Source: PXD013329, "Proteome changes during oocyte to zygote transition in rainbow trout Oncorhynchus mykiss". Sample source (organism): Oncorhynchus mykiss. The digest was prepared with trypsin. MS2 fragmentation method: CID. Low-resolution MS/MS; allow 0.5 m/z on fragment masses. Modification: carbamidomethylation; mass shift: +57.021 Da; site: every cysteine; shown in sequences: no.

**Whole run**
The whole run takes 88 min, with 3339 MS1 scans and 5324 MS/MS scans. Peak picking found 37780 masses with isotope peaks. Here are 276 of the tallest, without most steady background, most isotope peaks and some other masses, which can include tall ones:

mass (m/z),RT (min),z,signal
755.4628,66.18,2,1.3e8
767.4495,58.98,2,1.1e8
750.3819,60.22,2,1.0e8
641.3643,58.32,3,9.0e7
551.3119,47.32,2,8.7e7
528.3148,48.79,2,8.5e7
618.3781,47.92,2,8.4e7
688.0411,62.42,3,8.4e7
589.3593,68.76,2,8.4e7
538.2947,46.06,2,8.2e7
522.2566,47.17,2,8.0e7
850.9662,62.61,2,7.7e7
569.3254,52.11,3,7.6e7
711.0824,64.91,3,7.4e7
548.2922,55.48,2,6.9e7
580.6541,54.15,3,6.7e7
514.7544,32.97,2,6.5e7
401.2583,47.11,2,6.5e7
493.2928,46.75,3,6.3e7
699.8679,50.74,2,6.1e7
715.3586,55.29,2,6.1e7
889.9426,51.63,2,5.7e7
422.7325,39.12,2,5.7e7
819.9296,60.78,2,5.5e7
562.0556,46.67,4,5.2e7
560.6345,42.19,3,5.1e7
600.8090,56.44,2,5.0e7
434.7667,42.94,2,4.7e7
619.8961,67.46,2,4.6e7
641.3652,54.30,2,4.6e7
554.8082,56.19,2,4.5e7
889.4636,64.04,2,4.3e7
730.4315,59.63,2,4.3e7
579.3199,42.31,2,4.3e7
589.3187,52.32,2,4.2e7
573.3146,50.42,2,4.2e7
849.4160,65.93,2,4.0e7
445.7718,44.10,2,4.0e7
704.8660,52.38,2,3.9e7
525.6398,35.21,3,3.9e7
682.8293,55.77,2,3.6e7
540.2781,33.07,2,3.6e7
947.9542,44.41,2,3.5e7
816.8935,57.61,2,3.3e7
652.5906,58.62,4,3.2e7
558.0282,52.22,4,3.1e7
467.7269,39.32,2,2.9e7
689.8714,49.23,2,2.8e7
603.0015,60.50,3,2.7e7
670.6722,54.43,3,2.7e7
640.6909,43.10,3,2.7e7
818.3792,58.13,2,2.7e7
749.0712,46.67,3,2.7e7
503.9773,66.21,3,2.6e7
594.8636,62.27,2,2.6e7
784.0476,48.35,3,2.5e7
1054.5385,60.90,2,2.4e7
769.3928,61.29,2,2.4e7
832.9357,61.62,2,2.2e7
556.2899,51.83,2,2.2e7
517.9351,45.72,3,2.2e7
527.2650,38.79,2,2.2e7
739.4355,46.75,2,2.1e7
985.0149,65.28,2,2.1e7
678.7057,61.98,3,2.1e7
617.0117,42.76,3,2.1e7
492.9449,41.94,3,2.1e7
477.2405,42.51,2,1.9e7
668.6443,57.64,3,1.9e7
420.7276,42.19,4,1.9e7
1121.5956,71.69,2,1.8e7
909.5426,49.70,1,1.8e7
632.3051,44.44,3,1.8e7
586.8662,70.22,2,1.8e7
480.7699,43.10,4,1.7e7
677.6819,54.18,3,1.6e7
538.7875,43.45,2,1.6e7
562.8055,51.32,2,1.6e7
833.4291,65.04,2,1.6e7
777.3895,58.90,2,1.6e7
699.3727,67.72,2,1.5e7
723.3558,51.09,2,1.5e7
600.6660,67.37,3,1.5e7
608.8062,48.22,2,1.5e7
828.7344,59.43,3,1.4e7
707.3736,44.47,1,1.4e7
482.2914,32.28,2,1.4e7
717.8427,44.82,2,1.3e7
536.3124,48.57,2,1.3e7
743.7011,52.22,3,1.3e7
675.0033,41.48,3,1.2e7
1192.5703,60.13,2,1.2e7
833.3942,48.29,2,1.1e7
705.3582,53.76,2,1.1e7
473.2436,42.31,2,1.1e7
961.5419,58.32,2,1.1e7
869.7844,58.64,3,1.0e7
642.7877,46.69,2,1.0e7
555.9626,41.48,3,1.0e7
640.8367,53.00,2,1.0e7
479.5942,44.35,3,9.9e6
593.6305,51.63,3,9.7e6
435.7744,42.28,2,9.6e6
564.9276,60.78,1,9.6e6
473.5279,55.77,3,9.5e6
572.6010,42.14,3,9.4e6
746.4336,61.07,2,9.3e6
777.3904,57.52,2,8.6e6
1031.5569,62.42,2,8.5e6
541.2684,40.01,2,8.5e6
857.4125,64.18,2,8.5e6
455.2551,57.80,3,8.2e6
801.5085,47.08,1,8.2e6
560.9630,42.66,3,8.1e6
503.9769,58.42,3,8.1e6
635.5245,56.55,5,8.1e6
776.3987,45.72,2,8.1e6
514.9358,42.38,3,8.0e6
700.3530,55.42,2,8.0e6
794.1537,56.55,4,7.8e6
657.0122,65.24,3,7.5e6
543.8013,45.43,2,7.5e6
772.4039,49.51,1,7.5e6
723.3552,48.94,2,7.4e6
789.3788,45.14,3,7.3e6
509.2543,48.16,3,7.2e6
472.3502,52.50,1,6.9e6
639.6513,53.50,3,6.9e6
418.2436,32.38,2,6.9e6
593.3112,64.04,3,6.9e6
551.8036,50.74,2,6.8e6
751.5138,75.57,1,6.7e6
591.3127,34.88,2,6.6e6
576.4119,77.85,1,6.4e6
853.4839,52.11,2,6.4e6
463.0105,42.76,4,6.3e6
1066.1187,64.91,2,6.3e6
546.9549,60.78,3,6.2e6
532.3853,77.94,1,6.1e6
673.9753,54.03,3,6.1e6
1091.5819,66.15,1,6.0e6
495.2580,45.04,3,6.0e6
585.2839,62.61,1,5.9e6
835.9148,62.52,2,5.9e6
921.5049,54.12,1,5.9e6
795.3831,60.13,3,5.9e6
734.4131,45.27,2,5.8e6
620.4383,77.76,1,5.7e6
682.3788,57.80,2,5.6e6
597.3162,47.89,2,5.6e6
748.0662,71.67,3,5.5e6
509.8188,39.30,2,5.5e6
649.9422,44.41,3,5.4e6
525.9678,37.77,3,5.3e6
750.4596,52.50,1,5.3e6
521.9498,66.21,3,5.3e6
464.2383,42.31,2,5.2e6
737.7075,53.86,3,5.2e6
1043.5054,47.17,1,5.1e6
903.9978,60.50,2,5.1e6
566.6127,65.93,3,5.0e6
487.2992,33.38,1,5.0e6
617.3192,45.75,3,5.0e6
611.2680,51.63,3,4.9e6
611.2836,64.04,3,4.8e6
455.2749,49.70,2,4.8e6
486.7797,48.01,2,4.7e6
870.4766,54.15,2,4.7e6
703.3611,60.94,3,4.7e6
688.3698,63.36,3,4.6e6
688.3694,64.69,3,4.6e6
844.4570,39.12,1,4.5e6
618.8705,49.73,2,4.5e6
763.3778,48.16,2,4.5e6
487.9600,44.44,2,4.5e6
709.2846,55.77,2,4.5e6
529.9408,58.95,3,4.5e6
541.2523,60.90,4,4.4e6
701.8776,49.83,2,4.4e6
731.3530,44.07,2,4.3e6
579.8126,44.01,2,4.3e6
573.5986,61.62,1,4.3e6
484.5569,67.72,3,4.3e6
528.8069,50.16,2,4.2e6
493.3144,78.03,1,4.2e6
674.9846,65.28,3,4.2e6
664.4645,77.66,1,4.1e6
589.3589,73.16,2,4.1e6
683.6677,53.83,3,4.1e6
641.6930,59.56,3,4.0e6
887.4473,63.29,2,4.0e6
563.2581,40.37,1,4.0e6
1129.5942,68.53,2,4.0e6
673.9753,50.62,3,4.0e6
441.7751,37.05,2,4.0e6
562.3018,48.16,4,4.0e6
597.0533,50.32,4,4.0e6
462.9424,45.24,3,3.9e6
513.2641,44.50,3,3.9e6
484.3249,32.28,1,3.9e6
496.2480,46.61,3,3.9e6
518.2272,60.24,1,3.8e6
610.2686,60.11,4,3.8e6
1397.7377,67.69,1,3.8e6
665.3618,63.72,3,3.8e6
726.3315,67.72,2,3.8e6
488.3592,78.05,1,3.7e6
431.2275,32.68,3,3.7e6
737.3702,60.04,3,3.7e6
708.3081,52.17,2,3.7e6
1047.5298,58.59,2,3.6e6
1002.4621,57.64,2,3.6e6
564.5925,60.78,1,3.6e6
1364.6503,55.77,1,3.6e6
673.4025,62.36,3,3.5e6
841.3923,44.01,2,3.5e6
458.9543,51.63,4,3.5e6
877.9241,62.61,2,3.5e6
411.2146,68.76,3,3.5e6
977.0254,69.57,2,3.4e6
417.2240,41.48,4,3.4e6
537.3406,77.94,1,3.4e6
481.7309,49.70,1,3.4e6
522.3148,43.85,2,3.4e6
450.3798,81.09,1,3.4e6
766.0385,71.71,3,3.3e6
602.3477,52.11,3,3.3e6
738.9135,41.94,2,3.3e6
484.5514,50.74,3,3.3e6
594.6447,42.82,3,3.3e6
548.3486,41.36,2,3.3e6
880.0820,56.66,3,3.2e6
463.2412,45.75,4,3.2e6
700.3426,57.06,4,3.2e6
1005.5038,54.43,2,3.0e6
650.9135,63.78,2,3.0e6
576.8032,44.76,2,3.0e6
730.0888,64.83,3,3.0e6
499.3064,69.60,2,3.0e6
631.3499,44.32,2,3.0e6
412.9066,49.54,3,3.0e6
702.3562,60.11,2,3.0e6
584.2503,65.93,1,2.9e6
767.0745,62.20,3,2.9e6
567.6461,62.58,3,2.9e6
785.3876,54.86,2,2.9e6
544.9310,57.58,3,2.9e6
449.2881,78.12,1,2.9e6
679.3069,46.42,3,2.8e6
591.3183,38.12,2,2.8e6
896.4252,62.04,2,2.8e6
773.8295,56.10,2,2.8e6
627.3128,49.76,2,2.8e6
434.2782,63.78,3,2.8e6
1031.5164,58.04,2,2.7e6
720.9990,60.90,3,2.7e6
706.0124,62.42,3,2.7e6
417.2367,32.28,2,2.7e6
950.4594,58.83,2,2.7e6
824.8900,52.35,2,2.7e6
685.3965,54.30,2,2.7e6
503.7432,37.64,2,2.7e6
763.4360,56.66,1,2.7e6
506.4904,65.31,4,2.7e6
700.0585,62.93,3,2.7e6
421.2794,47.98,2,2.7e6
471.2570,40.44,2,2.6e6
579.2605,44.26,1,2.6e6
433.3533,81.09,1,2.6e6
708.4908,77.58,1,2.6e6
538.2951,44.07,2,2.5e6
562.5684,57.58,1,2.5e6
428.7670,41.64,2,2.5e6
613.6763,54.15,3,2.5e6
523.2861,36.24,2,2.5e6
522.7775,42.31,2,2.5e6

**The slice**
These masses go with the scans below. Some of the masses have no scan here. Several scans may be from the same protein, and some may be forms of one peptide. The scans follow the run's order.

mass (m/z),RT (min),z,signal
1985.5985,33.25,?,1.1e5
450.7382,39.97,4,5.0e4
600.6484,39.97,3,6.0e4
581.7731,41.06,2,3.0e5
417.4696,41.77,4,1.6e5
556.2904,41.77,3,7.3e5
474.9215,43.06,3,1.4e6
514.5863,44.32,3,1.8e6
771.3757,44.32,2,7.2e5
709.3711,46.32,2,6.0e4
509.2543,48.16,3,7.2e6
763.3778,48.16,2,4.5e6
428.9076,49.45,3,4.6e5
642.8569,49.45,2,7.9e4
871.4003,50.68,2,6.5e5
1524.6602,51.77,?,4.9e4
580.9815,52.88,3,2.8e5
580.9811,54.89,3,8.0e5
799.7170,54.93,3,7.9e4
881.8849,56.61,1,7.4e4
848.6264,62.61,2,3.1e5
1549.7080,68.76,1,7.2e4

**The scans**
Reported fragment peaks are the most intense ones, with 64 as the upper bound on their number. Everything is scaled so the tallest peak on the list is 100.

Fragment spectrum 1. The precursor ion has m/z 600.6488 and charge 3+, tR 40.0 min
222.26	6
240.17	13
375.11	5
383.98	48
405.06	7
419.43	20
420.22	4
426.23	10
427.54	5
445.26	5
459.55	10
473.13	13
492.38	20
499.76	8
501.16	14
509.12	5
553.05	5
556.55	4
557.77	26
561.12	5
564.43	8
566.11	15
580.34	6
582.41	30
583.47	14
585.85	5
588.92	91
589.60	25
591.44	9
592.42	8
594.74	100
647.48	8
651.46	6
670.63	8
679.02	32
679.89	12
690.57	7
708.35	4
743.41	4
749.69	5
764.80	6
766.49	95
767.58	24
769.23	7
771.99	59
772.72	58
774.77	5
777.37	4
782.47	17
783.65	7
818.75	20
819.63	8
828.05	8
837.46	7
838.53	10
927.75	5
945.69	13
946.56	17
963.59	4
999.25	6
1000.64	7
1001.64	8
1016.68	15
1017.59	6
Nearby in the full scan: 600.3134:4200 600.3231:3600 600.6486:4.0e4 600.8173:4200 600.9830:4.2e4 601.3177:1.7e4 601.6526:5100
First choice: Q[+0.9840]KGEGVSLYAPSHGLQK
Confidence: 90%
Interpreted peaks: b2-H2O (240.17), y7²⁺ (383.98), y8²⁺ (419.43), b4-H2O (426.23), y4 (445.26), b5 or y9²⁺ (501.16), y5-H2O (564.43), y5 (582.41), y5 iso1 (583.47), p-H2O³⁺ (594.74), y6-H2O (651.46), y13²⁺ (679.02), y14²⁺ (743.41), y7 (766.49), y7 iso1 (767.58), y15²⁺ (771.99), b8-H2O (782.47), b8-H2O iso1 (783.65), b16-H2O²⁺ (818.75), y8 (837.46), b9 (963.59), y9 (1000.64)

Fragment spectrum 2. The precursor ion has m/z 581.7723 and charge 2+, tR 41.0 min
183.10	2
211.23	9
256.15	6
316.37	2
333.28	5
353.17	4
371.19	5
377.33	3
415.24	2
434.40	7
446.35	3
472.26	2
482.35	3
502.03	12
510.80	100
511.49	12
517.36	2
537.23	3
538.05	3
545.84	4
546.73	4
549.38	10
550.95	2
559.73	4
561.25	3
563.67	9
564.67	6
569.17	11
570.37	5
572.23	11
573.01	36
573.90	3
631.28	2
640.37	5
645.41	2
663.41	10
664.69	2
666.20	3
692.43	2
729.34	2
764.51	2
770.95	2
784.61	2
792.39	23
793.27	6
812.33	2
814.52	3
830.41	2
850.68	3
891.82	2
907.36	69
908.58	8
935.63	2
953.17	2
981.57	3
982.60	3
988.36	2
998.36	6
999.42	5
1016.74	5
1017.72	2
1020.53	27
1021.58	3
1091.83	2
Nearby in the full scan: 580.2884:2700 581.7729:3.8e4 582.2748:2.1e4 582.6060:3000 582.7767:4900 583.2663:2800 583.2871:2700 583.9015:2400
First choice: AALDENDTWK
Confidence: 99%
Interpreted peaks: b3 (256.15), y2 (333.28), b4-H2O (353.17), b4 (371.19), y3 (434.40), a5 (472.26), b5-H2O (482.35), y8-H2O²⁺ (502.03), y8²⁺ (510.80), y4 (549.38), p-H2O²⁺ (573.01), y5 (663.41), b7 (729.34), y6 (792.39), y6 iso1 (793.27), b8 (830.41), y7 (907.36), b9-H2O (998.36), y8 (1020.53), y8 iso1 (1021.58)

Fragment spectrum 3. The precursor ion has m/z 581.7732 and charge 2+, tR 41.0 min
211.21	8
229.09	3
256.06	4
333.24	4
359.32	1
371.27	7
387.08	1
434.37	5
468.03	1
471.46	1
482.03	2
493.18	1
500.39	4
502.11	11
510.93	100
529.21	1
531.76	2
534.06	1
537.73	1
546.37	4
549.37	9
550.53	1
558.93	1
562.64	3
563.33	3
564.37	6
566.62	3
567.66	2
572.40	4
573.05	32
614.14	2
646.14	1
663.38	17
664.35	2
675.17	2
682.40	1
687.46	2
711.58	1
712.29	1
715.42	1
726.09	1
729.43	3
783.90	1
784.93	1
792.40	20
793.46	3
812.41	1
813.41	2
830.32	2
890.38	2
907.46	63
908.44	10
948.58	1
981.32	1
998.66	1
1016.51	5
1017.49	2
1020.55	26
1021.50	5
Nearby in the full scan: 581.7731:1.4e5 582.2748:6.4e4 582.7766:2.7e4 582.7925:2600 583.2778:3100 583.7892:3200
Same precursor as scan 2 and at about the same time. Recurring here: scan 2's y2, y3, y4, y5, y6, y7, y8 and y8²⁺.
First choice: AALDENDTWK
Confidence: 99%
Interpreted peaks: y2 (333.24), b4 (371.27), y3 (434.37), b5 (500.39), y8²⁺ (510.93), y9²⁺ (546.37), y4 (549.37), y4 iso1 (550.53), p-H2O²⁺ (573.05), y5 (663.38), y5 iso1 (664.35), b7 (729.43), y6 (792.40), y6 iso1 (793.46), b8 (830.32), y7 (907.46), y7 iso1 (908.44), b9 (1016.51), b9 iso1 (1017.49), y8 (1020.55), y8 iso1 (1021.50)

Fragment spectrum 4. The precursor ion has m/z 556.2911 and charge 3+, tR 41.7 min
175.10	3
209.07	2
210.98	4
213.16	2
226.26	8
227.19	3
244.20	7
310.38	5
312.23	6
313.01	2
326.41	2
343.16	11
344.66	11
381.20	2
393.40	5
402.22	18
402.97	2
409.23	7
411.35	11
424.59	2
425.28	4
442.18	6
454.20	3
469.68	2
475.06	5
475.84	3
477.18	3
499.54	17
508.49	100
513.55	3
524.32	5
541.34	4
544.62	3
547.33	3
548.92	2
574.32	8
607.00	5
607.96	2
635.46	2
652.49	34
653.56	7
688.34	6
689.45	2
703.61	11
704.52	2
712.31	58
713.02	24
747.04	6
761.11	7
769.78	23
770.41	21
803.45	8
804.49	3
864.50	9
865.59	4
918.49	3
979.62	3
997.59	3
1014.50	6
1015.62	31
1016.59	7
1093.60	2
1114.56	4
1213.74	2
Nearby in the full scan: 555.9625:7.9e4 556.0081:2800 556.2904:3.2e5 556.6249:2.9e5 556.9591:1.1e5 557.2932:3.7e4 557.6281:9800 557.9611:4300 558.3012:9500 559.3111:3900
First choice: KDPIVVPDN[+0.9840]NYVHR
Confidence: 95%
Interpreted peaks: y1 (175.10), b2-H2O (226.26), b2 (244.20), y2 (312.23), y5²⁺ (344.66), y6²⁺ (402.22), y3 (411.35), b4 (454.20), y8-H2O²⁺ (499.54), y8²⁺ (508.49), b10²⁺ (547.33), y4 (574.32), b6-NH3 (635.46), b6 (652.49), b6 iso1 (653.56), y5 (688.34), y5 iso1 (689.45), y12-H2O²⁺ (703.61), y12²⁺ (712.31), b13²⁺ (747.04), y13²⁺ (769.78), y6 (803.45), y6 iso1 (804.49), b8 (864.50), b8 iso1 (865.59), y7 (918.49), b9 (979.62), y8 (1015.62), y8 iso1 (1016.59), b10 (1093.60), y9 (1114.56), y10 (1213.74)

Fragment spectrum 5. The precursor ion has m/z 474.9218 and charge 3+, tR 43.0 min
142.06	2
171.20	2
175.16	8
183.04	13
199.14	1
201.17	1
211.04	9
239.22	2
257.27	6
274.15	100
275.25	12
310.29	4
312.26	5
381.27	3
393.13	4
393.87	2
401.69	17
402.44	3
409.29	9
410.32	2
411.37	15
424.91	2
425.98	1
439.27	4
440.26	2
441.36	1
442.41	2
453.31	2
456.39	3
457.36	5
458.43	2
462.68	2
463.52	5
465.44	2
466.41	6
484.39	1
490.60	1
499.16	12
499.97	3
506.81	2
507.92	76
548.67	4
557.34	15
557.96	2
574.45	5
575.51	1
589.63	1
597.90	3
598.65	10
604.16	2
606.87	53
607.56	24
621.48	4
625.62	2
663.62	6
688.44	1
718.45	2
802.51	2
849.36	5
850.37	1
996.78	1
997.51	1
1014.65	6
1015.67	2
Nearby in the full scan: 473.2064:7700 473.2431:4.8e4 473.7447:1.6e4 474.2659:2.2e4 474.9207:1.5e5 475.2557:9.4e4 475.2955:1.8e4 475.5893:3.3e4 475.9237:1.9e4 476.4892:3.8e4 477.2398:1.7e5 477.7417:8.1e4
Relative to scan 4, this peptide measures about 244.11 Da lighter. Shared peaks include that scan's y1, y2, y3 and y4. Moved by the same mass: that scan's b10 to 849.36 (b8 here).
First choice: PIVVPDNNYVHR
Confidence: 99%
Interpreted peaks: y1 (175.16), a2 (183.04), b2 (211.04), b3 (310.29), y2 (312.26), y6²⁺ (401.69), b4 (409.29), b4 iso1 (410.32), y3 (411.37), y8-H2O²⁺ or y8-NH3²⁺ (499.16), b9²⁺ (506.81), y8²⁺ (507.92), y9²⁺ or y4-NH3 (557.34), y4 (574.45), y4 iso1 (575.51), y10-H2O²⁺ (597.90), y10²⁺ (606.87), b6 (621.48), y11²⁺ (663.62), b8 (849.36), b8 iso1 (850.37), y8 (1014.65), y8 iso1 (1015.67)

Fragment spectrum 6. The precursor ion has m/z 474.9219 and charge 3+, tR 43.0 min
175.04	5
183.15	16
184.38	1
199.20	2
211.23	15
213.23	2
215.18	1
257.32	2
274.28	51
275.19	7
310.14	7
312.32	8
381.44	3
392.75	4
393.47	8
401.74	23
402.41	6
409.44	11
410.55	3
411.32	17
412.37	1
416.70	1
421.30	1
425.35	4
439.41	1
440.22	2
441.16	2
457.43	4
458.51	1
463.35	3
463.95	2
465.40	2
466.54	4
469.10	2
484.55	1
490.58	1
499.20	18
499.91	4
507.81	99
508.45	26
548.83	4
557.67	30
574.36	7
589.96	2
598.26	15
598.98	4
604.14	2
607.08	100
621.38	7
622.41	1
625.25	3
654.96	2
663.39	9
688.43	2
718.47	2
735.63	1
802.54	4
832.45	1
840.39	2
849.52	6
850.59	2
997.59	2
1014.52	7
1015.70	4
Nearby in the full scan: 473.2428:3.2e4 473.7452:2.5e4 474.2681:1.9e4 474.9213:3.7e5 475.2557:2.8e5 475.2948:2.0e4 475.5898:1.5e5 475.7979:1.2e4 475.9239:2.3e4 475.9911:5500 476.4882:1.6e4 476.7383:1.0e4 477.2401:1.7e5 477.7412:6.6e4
The same precursor as scan 5 and at about the same time. Shared peaks include scan 5's y2, y3, y4, y6²⁺, y8, y8²⁺, y10²⁺ and y11²⁺.
First choice: PIVVPDNNYVHR
Confidence: 99%
Interpreted peaks: y1 (175.04), a2 (183.15), b2 (211.23), b3 (310.14), y2 (312.32), y6²⁺ (401.74), b4 (409.44), b4 iso1 (410.55), y3 (411.32), y3 iso1 (412.37), b8²⁺ (425.35), y8-NH3²⁺ or y8-H2O²⁺ (499.20), y8²⁺ (507.81), y9²⁺ (557.67), y4 (574.36), y10-NH3²⁺ or y10-H2O²⁺ (598.26), y10²⁺ (607.08), b6 (621.38), b6 iso1 (622.41), y11²⁺ (663.39), y6 (802.54), b8 (849.52), b8 iso1 (850.59), y8 (1014.52), y8 iso1 (1015.70)

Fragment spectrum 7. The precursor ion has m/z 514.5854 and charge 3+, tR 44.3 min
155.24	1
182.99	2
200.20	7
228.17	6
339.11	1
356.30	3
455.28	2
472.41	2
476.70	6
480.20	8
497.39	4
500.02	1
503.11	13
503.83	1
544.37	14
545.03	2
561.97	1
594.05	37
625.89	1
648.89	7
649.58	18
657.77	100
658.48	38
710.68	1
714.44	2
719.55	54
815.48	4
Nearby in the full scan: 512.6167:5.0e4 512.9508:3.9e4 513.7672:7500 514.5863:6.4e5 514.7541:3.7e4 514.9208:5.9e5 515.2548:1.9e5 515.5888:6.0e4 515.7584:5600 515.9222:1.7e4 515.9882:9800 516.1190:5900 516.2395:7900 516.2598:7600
First choice: NLQVASFTYSHM[+15.9949]K
Confidence: 85%
Interpreted peaks: a2 (200.20), b2 (228.17), b3 (356.30), y12³⁺ (476.70), y9²⁺ (544.37), y10²⁺ (594.05), y11-H2O²⁺ (648.89), y11²⁺ (657.77)

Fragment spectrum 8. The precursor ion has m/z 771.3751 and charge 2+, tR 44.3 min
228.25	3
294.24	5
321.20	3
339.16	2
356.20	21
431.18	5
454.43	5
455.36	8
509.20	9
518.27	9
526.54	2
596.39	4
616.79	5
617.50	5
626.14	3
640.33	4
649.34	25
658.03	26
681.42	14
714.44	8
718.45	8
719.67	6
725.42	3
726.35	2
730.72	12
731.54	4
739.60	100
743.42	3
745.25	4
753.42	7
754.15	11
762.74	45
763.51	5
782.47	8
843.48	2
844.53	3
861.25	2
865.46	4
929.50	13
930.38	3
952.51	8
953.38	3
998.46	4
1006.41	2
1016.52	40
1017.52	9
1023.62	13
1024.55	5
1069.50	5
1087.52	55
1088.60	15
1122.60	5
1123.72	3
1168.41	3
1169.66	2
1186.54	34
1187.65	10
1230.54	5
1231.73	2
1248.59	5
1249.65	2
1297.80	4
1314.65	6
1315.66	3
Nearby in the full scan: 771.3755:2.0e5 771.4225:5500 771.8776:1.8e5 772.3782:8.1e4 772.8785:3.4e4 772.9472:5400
The same neutral mass as scan 7, in a different charge state and at about the same time. The peaks in common include scan 7's b2, b3 and y11²⁺.
First choice: NLQVASFTYSHM[+15.9949]K
Confidence: 99%
Interpreted peaks: b2 (228.25), y2 (294.24), b3-NH3 (339.16), b3 (356.20), y3 (431.18), b4 (455.36), b5-NH3 or y8²⁺ (509.20), y4 (518.27), b6-NH3 (596.39), y11²⁺ (658.03), y5 (681.42), y12²⁺ (714.44), b7-NH3 (743.42), p-H2O²⁺ (762.74), y6 (782.47), b8-H2O (843.48), b8-NH3 (844.53), y7 (929.50), y7 iso1 (930.38), y8-H2O (998.46), y8 (1016.52), y8 iso1 (1017.52), b9 (1024.55), y9-H2O (1069.50), y9 (1087.52), y9 iso1 (1088.60), y10 (1186.54), y10 iso1 (1187.65), b11 (1248.59), b11 iso1 (1249.65), y11 (1314.65), y11 iso1 (1315.66)

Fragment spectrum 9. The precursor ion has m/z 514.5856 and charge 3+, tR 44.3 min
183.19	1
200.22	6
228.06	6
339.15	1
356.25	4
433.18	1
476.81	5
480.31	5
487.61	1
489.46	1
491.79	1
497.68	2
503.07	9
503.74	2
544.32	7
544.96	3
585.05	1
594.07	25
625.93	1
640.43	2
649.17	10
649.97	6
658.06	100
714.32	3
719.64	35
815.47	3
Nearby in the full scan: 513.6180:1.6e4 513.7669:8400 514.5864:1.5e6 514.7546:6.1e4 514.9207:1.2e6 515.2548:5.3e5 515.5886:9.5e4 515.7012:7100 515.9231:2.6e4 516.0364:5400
Same precursor as scan 7 and at about the same time. Shared peaks include scan 7's b2, b3, y9²⁺, y10²⁺, y11²⁺ and y12³⁺.
First choice: NLQVASFTYSHM[+15.9949]K
Confidence: 85%
Interpreted peaks: a2 (200.22), b2 (228.06), b3 (356.25), y12³⁺ (476.81), b9-H2O²⁺ (503.74), y9²⁺ (544.32), y10²⁺ (594.07), y11-H2O²⁺ or y11-NH3²⁺ (649.17), y11²⁺ (658.06), y12²⁺ (714.32)

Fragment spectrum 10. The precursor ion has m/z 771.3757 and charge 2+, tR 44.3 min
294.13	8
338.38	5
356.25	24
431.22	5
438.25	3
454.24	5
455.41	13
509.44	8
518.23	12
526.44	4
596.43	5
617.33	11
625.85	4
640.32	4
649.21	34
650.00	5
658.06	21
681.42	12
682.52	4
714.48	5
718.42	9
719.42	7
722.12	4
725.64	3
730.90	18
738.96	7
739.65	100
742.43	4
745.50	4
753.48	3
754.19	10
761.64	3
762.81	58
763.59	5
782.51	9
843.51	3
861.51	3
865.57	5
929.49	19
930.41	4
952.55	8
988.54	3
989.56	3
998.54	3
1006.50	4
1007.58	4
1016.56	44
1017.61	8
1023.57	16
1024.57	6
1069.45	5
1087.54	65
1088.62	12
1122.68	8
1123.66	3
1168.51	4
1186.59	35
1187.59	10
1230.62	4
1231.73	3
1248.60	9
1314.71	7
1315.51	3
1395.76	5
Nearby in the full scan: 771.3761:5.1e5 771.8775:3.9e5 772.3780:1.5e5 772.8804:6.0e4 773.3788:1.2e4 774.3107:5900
Same precursor as scan 8 and at about the same time. Recurring here: that scan's y6, y7, y8, y9, y10, y11, y11²⁺ and y12²⁺.
First choice: NLQVASFTYSHM[+15.9949]K
Confidence: 99%
Interpreted peaks: y2 (294.13), b3-H2O (338.38), b3 (356.25), y3 (431.22), b4-NH3 (438.25), b4 (455.41), b5-NH3 (509.44), y4 (518.23), b5 (526.44), b6-NH3 (596.43), y11²⁺ (658.06), y5 (681.42), y5 iso1 (682.52), y12²⁺ (714.48), b7-H2O (742.43), p-H2O²⁺ (762.81), y6 (782.51), b8-H2O (843.51), b8 (861.51), y7 (929.49), y7 iso1 (930.41), y8-H2O (998.54), b9-H2O (1006.50), b9-NH3 (1007.58), y8 (1016.56), y8 iso1 (1017.61), y9-H2O (1069.45), y9 (1087.54), y9 iso1 (1088.62), y10-H2O (1168.51), y10 (1186.59), y10 iso1 (1187.59), b11-H2O (1230.62), b11 (1248.60), y11 (1314.71), b12 (1395.76)

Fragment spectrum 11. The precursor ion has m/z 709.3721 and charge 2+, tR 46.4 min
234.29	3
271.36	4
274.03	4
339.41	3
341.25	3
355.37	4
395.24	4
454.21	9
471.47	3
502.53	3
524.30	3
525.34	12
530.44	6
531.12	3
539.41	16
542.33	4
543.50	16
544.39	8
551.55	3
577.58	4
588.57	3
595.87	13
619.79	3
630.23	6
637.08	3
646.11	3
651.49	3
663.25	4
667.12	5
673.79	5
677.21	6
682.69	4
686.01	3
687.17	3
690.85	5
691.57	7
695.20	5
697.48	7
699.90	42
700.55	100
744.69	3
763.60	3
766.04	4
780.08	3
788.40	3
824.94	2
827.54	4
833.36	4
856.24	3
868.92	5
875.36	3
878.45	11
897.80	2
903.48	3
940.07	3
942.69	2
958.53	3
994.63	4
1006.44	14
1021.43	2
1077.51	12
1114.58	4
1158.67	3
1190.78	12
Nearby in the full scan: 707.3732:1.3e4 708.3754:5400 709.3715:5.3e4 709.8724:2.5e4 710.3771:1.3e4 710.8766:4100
First choice: QVLAQDCTIELK
Confidence: 99%
Interpreted peaks: b3 (341.25), b4-NH3 (395.24), y4 (502.53), y9²⁺ (539.41), y10²⁺ (595.87), p-H2O²⁺ (700.55), y7 (878.45), y8 (1006.44), y9 (1077.51), b10 (1158.67), y10 (1190.78)

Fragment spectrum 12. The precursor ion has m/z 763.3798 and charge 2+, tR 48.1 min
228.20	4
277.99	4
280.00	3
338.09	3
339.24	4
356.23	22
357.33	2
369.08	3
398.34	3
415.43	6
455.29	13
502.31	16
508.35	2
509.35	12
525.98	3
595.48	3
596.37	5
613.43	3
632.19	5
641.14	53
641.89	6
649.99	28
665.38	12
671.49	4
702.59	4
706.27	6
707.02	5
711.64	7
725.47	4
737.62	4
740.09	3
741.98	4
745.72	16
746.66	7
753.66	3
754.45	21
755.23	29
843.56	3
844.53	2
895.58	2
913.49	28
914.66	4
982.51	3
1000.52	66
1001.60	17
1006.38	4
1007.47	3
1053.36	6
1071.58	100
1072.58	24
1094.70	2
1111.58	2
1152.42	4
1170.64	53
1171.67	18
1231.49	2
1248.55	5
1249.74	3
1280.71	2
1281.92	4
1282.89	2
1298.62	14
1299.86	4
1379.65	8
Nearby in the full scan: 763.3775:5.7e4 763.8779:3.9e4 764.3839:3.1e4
Against scan 7, the neutral mass is about 15.99 Da lighter. The peaks in common include scan 7's b2 and b3. Shifted by that mass, divided by the ion's charge: that scan's y11²⁺ to 649.99.
First choice: NLQVASFTYSHMK
Confidence: 99%
Interpreted peaks: b2 (228.20), b3-NH3 (339.24), b3 (356.23), b3 iso1 (357.33), y3-NH3 (398.34), b4 (455.29), y4 (502.31), b5-H2O (508.35), b5-NH3 (509.35), b6-H2O (595.48), b6-NH3 (596.37), b6 (613.43), y11-H2O²⁺ (641.14), y11²⁺ (649.99), y5 (665.38), p-H2O²⁺ (754.45), b8-H2O (843.56), y7 (913.49), y7 iso1 (914.66), y8-H2O (982.51), y8 (1000.52), y8 iso1 (1001.60), y9 (1071.58), y9 iso1 (1072.58), b10-NH3 (1094.70), b10 (1111.58), y10 (1170.64), y10 iso1 (1171.67), b11 (1248.55), b11 iso1 (1249.74), y11-H2O (1280.71), y11 (1298.62), b12 (1379.65)

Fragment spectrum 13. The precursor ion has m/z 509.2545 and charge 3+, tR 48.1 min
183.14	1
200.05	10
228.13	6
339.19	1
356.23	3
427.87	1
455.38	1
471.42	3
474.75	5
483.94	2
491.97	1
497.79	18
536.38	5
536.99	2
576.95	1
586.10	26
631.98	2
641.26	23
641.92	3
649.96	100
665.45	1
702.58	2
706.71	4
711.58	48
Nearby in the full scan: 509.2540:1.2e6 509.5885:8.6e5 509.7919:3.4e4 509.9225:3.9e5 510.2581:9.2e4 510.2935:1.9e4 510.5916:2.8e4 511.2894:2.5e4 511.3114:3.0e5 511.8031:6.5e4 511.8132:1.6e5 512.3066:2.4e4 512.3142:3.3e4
Same neutral mass as scan 12, in a different charge state and at about the same time. The peaks in common include that scan's b2, b3 and y11²⁺.
First choice: NLQVASFTYSHMK
Confidence: 90%
Interpreted peaks: a2 (200.05), b2 (228.13), b3 (356.23), y12³⁺ (471.42), y9²⁺ (536.38), y10²⁺ (586.10), y11-H2O²⁺ or y11-NH3²⁺ (641.26), y11²⁺ (649.96), y12²⁺ (706.71)

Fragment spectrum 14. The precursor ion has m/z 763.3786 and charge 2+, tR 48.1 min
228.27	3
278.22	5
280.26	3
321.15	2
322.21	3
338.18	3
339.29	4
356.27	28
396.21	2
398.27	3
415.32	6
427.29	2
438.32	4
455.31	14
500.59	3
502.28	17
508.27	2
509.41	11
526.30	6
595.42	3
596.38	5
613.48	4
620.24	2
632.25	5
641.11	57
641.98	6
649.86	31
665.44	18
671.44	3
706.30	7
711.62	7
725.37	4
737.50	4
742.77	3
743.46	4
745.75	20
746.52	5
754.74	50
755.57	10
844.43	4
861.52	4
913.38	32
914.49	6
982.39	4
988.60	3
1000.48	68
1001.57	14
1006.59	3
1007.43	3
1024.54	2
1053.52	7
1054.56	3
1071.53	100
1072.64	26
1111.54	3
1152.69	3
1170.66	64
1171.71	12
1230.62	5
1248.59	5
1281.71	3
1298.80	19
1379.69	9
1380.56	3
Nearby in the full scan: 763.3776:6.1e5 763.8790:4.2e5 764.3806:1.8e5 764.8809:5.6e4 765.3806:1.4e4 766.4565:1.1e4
Same neutral mass as scan 13, at another charge and at about the same time. Recurring here: that scan's b2, b3 and y11²⁺.
First choice: NLQVASFTYSHMK
Confidence: 99%
Interpreted peaks: b2 (228.27), y2 (278.22), b3-H2O (338.18), b3-NH3 (339.29), b3 (356.27), y3-NH3 (398.27), y3 (415.32), a4 (427.29), b4-NH3 (438.32), b4 (455.31), y4 (502.28), b5-H2O (508.27), b5-NH3 (509.41), b5 (526.30), b6-H2O (595.42), b6-NH3 (596.38), b6 (613.48), y11-H2O²⁺ (641.11), y11²⁺ (649.86), y5 (665.44), b7-NH3 (743.46), p-H2O²⁺ (754.74), b8-NH3 (844.43), b8 (861.52), y7 (913.38), y7 iso1 (914.49), y8-H2O (982.39), y8 (1000.48), y8 iso1 (1001.57), b9-H2O (1006.59), b9 (1024.54), y9-H2O (1053.52), y9 (1071.53), y9 iso1 (1072.64), b10 (1111.54), y10-H2O (1152.69), y10 (1170.66), y10 iso1 (1171.71), b11-H2O (1230.62), b11 (1248.59), y11-NH3 (1281.71), y11 (1298.80), b12 (1379.69), b12 iso1 (1380.56)

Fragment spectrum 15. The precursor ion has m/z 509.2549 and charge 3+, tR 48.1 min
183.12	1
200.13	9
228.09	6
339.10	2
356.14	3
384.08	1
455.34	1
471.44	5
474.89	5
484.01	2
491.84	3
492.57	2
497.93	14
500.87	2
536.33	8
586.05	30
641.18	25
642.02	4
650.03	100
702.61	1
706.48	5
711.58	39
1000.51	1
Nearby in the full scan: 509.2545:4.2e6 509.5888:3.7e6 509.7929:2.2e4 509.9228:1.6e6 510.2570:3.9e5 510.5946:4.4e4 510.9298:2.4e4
Same neutral mass as scan 14, in a different charge state and at about the same time. Recurring here: scan 14's b2, b3, b4, y8 and y11²⁺.
First choice: NLQVASFTYSHMK
Confidence: 99%
Interpreted peaks: a2 (200.13), b2 (228.09), b3 (356.14), b4 (455.34), y12³⁺ (471.44), y8-H2O²⁺ (491.84), y9²⁺ (536.33), y10²⁺ (586.05), y11-H2O²⁺ or y11-NH3²⁺ (641.18), y11²⁺ (650.03), y12²⁺ (706.48), y8 (1000.51)

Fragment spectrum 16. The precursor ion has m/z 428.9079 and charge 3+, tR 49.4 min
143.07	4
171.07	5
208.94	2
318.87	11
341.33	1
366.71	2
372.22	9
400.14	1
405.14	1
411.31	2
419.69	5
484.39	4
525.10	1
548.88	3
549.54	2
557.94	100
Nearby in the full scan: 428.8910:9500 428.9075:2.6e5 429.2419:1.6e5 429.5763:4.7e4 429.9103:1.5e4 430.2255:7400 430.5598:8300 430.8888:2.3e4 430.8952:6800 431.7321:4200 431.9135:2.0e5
First choice: AVFETVLNVHR
Confidence: 99%
Interpreted peaks: a2 (143.07), b2 (171.07), y7²⁺ (419.69), y8²⁺ (484.39), y9-H2O²⁺ (548.88), y9²⁺ (557.94)

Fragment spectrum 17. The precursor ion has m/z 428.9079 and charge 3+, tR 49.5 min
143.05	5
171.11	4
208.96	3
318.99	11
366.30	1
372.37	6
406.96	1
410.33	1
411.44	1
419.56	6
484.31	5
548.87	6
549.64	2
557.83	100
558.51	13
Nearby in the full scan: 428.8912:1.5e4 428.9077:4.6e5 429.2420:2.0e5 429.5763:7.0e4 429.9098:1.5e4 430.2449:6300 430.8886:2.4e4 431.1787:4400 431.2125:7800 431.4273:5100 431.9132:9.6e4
Same precursor as scan 16 and at about the same time. Recurring here: scan 16's b2, y7²⁺, y8²⁺ and y9²⁺.
First choice: AVFETVLNVHR
Confidence: 85%
Interpreted peaks: a2 (143.05), b2 (171.11), y7²⁺ (419.56), y8²⁺ (484.31), y9-H2O²⁺ (548.87), y9²⁺ (557.83)

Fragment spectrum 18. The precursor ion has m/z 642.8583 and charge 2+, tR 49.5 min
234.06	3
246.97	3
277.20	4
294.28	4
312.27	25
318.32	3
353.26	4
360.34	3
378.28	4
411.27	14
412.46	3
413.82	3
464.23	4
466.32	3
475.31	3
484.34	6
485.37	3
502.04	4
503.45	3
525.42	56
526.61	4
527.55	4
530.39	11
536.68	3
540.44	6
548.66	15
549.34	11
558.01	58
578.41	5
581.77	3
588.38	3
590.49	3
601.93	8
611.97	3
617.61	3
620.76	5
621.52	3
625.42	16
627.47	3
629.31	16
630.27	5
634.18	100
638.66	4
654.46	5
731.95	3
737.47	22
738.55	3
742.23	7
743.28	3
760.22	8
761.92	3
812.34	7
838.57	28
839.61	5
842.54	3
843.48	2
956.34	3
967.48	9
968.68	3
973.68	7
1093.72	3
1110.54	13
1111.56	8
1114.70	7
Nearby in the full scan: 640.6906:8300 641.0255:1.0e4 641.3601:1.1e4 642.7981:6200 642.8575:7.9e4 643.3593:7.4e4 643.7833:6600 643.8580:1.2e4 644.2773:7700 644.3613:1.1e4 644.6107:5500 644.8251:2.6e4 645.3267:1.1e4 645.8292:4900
First choice: AVFETVLNVHR
Confidence: 99%
Interpreted peaks: y2-H2O (294.28), y2 (312.27), b3 (318.32), y3 (411.27), y3 iso1 (412.46), y4 (525.42), y4 iso1 (526.61), b5-H2O (530.39), y9²⁺ (558.01), b6-H2O (629.31), b6-H2O iso1 (630.27), p-H2O²⁺ (634.18), y6 (737.47), y6 iso1 (738.55), y7 (838.57), y7 iso1 (839.61), y8 (967.48), b9 (973.68), b10-NH3 (1093.72), b10 (1110.54), b10 iso1 (1111.56), y9 (1114.70)

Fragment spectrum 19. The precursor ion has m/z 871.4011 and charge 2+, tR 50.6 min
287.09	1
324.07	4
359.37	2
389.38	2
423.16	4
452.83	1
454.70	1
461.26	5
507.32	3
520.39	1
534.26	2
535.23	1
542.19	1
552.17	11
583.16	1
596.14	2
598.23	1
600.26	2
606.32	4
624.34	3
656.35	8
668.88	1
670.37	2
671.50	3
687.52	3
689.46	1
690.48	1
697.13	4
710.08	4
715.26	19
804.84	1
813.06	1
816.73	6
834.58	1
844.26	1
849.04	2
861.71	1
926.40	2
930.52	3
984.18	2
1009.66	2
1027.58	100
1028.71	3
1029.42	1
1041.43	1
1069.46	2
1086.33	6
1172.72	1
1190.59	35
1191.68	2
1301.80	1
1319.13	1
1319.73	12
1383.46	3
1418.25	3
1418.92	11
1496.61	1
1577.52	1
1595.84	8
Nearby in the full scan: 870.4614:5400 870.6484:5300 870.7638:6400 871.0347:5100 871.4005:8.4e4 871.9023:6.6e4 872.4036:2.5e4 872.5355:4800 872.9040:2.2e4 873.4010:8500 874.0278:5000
First choice: YCVEYPNCPAELVK
Confidence: 99%
Interpreted peaks: b2 (324.07), y3 (359.37), b3 (423.16), b4 (552.17), y10²⁺ (596.14), y6 (656.35), b5-H2O (697.13), y12²⁺ (710.08), b5 (715.26), y8 (930.52), y9 (1027.58), y9 iso1 (1028.71), b8 (1086.33), y10 (1190.59), y10 iso1 (1191.68), y11 (1319.73), b11 (1383.46), y12 (1418.92), b13 (1595.84)

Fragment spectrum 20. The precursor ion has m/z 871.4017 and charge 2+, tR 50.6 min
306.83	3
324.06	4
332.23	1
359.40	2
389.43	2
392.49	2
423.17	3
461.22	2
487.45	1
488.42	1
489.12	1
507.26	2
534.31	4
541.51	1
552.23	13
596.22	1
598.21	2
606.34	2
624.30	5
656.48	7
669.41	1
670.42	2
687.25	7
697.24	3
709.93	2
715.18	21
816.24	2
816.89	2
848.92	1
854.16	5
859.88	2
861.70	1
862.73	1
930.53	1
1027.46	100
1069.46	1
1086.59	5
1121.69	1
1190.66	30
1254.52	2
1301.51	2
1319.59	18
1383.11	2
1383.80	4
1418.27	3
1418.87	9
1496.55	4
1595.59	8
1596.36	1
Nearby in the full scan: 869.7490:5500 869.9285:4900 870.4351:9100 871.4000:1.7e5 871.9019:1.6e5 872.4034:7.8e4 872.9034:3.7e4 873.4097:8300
The same precursor as scan 19 and at about the same time. Shared peaks include that scan's b8, b13, y6, y9, y10, y11, y12 and y12²⁺.
First choice: YCVEYPNCPAELVK
Confidence: 99%
Interpreted peaks: b2 (324.06), b3 (423.17), b4-H2O (534.31), b4 (552.23), y6 (656.48), a5 (687.25), b5-H2O (697.24), y12²⁺ (709.93), b5 (715.18), y9 (1027.46), b8 (1086.59), y10 (1190.66), y11 (1319.59), y12 (1418.87), b12 (1496.55), b13 (1595.59)

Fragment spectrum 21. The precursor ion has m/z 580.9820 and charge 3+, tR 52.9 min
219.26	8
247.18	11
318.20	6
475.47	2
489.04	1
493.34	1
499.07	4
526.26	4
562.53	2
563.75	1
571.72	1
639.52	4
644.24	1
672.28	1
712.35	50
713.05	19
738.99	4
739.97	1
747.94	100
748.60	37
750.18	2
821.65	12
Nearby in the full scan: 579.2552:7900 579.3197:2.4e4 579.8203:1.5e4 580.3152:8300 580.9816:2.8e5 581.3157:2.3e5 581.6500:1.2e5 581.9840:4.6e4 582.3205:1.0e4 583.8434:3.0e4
First choice: VFAPTAVSETVLN[+0.9840]VHR
Confidence: 85%
Interpreted peaks: a2 (219.26), b2 (247.18), b3 (318.20), y13³⁺ (475.47), y14³⁺ (499.07), y4 (526.26), y5 (639.52), y13²⁺ (712.35), y14-H2O²⁺ (738.99), y14²⁺ (747.94), y15²⁺ (821.65)

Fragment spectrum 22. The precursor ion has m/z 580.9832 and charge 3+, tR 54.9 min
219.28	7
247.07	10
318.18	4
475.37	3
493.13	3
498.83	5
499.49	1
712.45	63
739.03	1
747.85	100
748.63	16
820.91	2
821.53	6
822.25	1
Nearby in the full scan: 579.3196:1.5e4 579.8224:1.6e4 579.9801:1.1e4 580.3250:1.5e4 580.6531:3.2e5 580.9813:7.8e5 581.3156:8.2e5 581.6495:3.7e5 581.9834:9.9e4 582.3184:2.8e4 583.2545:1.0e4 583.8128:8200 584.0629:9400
First choice: VFAPTAVSETVLN[+0.9840]VHR
Confidence: 50%
Interpreted peaks: a2 (219.28), b2 (247.07), b3 (318.18), y13³⁺ (475.37), y13²⁺ (712.45), y14²⁺ (747.85)

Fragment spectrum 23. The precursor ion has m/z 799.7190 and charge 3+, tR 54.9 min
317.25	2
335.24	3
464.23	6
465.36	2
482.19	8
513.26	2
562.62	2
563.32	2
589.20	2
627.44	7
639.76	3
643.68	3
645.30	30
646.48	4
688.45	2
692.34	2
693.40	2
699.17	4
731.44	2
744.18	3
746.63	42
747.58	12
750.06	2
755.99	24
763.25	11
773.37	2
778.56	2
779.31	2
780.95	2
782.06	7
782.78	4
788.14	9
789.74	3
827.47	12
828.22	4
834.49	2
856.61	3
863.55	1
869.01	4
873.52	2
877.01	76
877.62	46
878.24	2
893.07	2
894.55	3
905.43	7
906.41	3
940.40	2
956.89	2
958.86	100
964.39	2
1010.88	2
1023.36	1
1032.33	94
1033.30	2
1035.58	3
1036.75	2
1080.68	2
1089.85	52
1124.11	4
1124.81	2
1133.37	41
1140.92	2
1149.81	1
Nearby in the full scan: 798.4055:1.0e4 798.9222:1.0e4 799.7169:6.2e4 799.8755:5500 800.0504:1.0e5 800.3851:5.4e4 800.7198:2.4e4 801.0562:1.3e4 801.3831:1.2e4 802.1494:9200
First choice: KGEGVSLYAPSHGLQEVYFDSN
Confidence: 99%
Interpreted peaks: y3 (335.24), y4-H2O (464.23), y4-H2O iso1 (465.36), y4 (482.19), y5 (645.30), y5 iso1 (646.48), b14²⁺ (699.17), y13²⁺ (746.63), b21³⁺ (755.99), b15²⁺ (763.25), b16²⁺ (827.47), b17²⁺ (877.01), b9 (905.43), b9 iso1 (906.41), b18²⁺ (958.86), b19²⁺ (1032.33), b20²⁺ (1089.85), b21²⁺ (1133.37)

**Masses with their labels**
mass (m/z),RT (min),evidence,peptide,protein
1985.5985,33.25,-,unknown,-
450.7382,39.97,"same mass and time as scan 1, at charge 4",Q[+0.9840]KGEGVSLYAPSHGLQK,a variant or close relative of vtg1
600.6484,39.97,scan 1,Q[+0.9840]KGEGVSLYAPSHGLQK,a variant or close relative of vtg1
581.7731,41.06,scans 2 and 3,AALDENDTWK,a variant or close relative of vtg1
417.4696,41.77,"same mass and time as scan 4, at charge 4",KDPIVVPDN[+0.9840]NYVHR,a variant or close relative of vtg1
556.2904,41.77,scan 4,KDPIVVPDN[+0.9840]NYVHR,a variant or close relative of vtg1
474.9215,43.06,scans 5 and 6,PIVVPDNNYVHR,a variant or close relative of vtg1
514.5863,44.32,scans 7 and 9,NLQVASFTYSHM[+15.9949]K,a variant or close relative of vtg1
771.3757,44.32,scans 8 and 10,NLQVASFTYSHM[+15.9949]K,a variant or close relative of vtg1
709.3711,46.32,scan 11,QVLAQDCTIELK,a variant or close relative of vtg1
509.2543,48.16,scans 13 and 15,NLQVASFTYSHMK,a variant or close relative of vtg1
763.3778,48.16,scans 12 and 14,NLQVASFTYSHMK,a variant or close relative of vtg1
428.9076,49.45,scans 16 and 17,AVFETVLNVHR,a variant or close relative of vtg1
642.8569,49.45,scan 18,AVFETVLNVHR,a variant or close relative of vtg1
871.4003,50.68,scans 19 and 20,YCVEYPNCPAELVK,a variant or close relative of vtg1
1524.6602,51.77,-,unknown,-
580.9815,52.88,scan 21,VFAPTAVSETVLN[+0.9840]VHR,a variant or close relative of vtg1
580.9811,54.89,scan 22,VFAPTAVSETVLN[+0.9840]VHR (only a guess),"a variant or close relative of vtg1, if the peptide is right"
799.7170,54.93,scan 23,KGEGVSLYAPSHGLQEVYFDSN,a variant or close relative of vtg1
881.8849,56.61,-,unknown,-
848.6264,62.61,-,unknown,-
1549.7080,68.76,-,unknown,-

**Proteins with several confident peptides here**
- Scans 1, 2, 3, 4, 5, 6, 7, 8, 9, 10, 11, 12, 13, 14, 15, 16, 17, 18, 19, 20, 21 and 23: 10 peptides of Vitellogenin (vtg1, Q92093) or of its close relatives. Scan 22 may belong here too.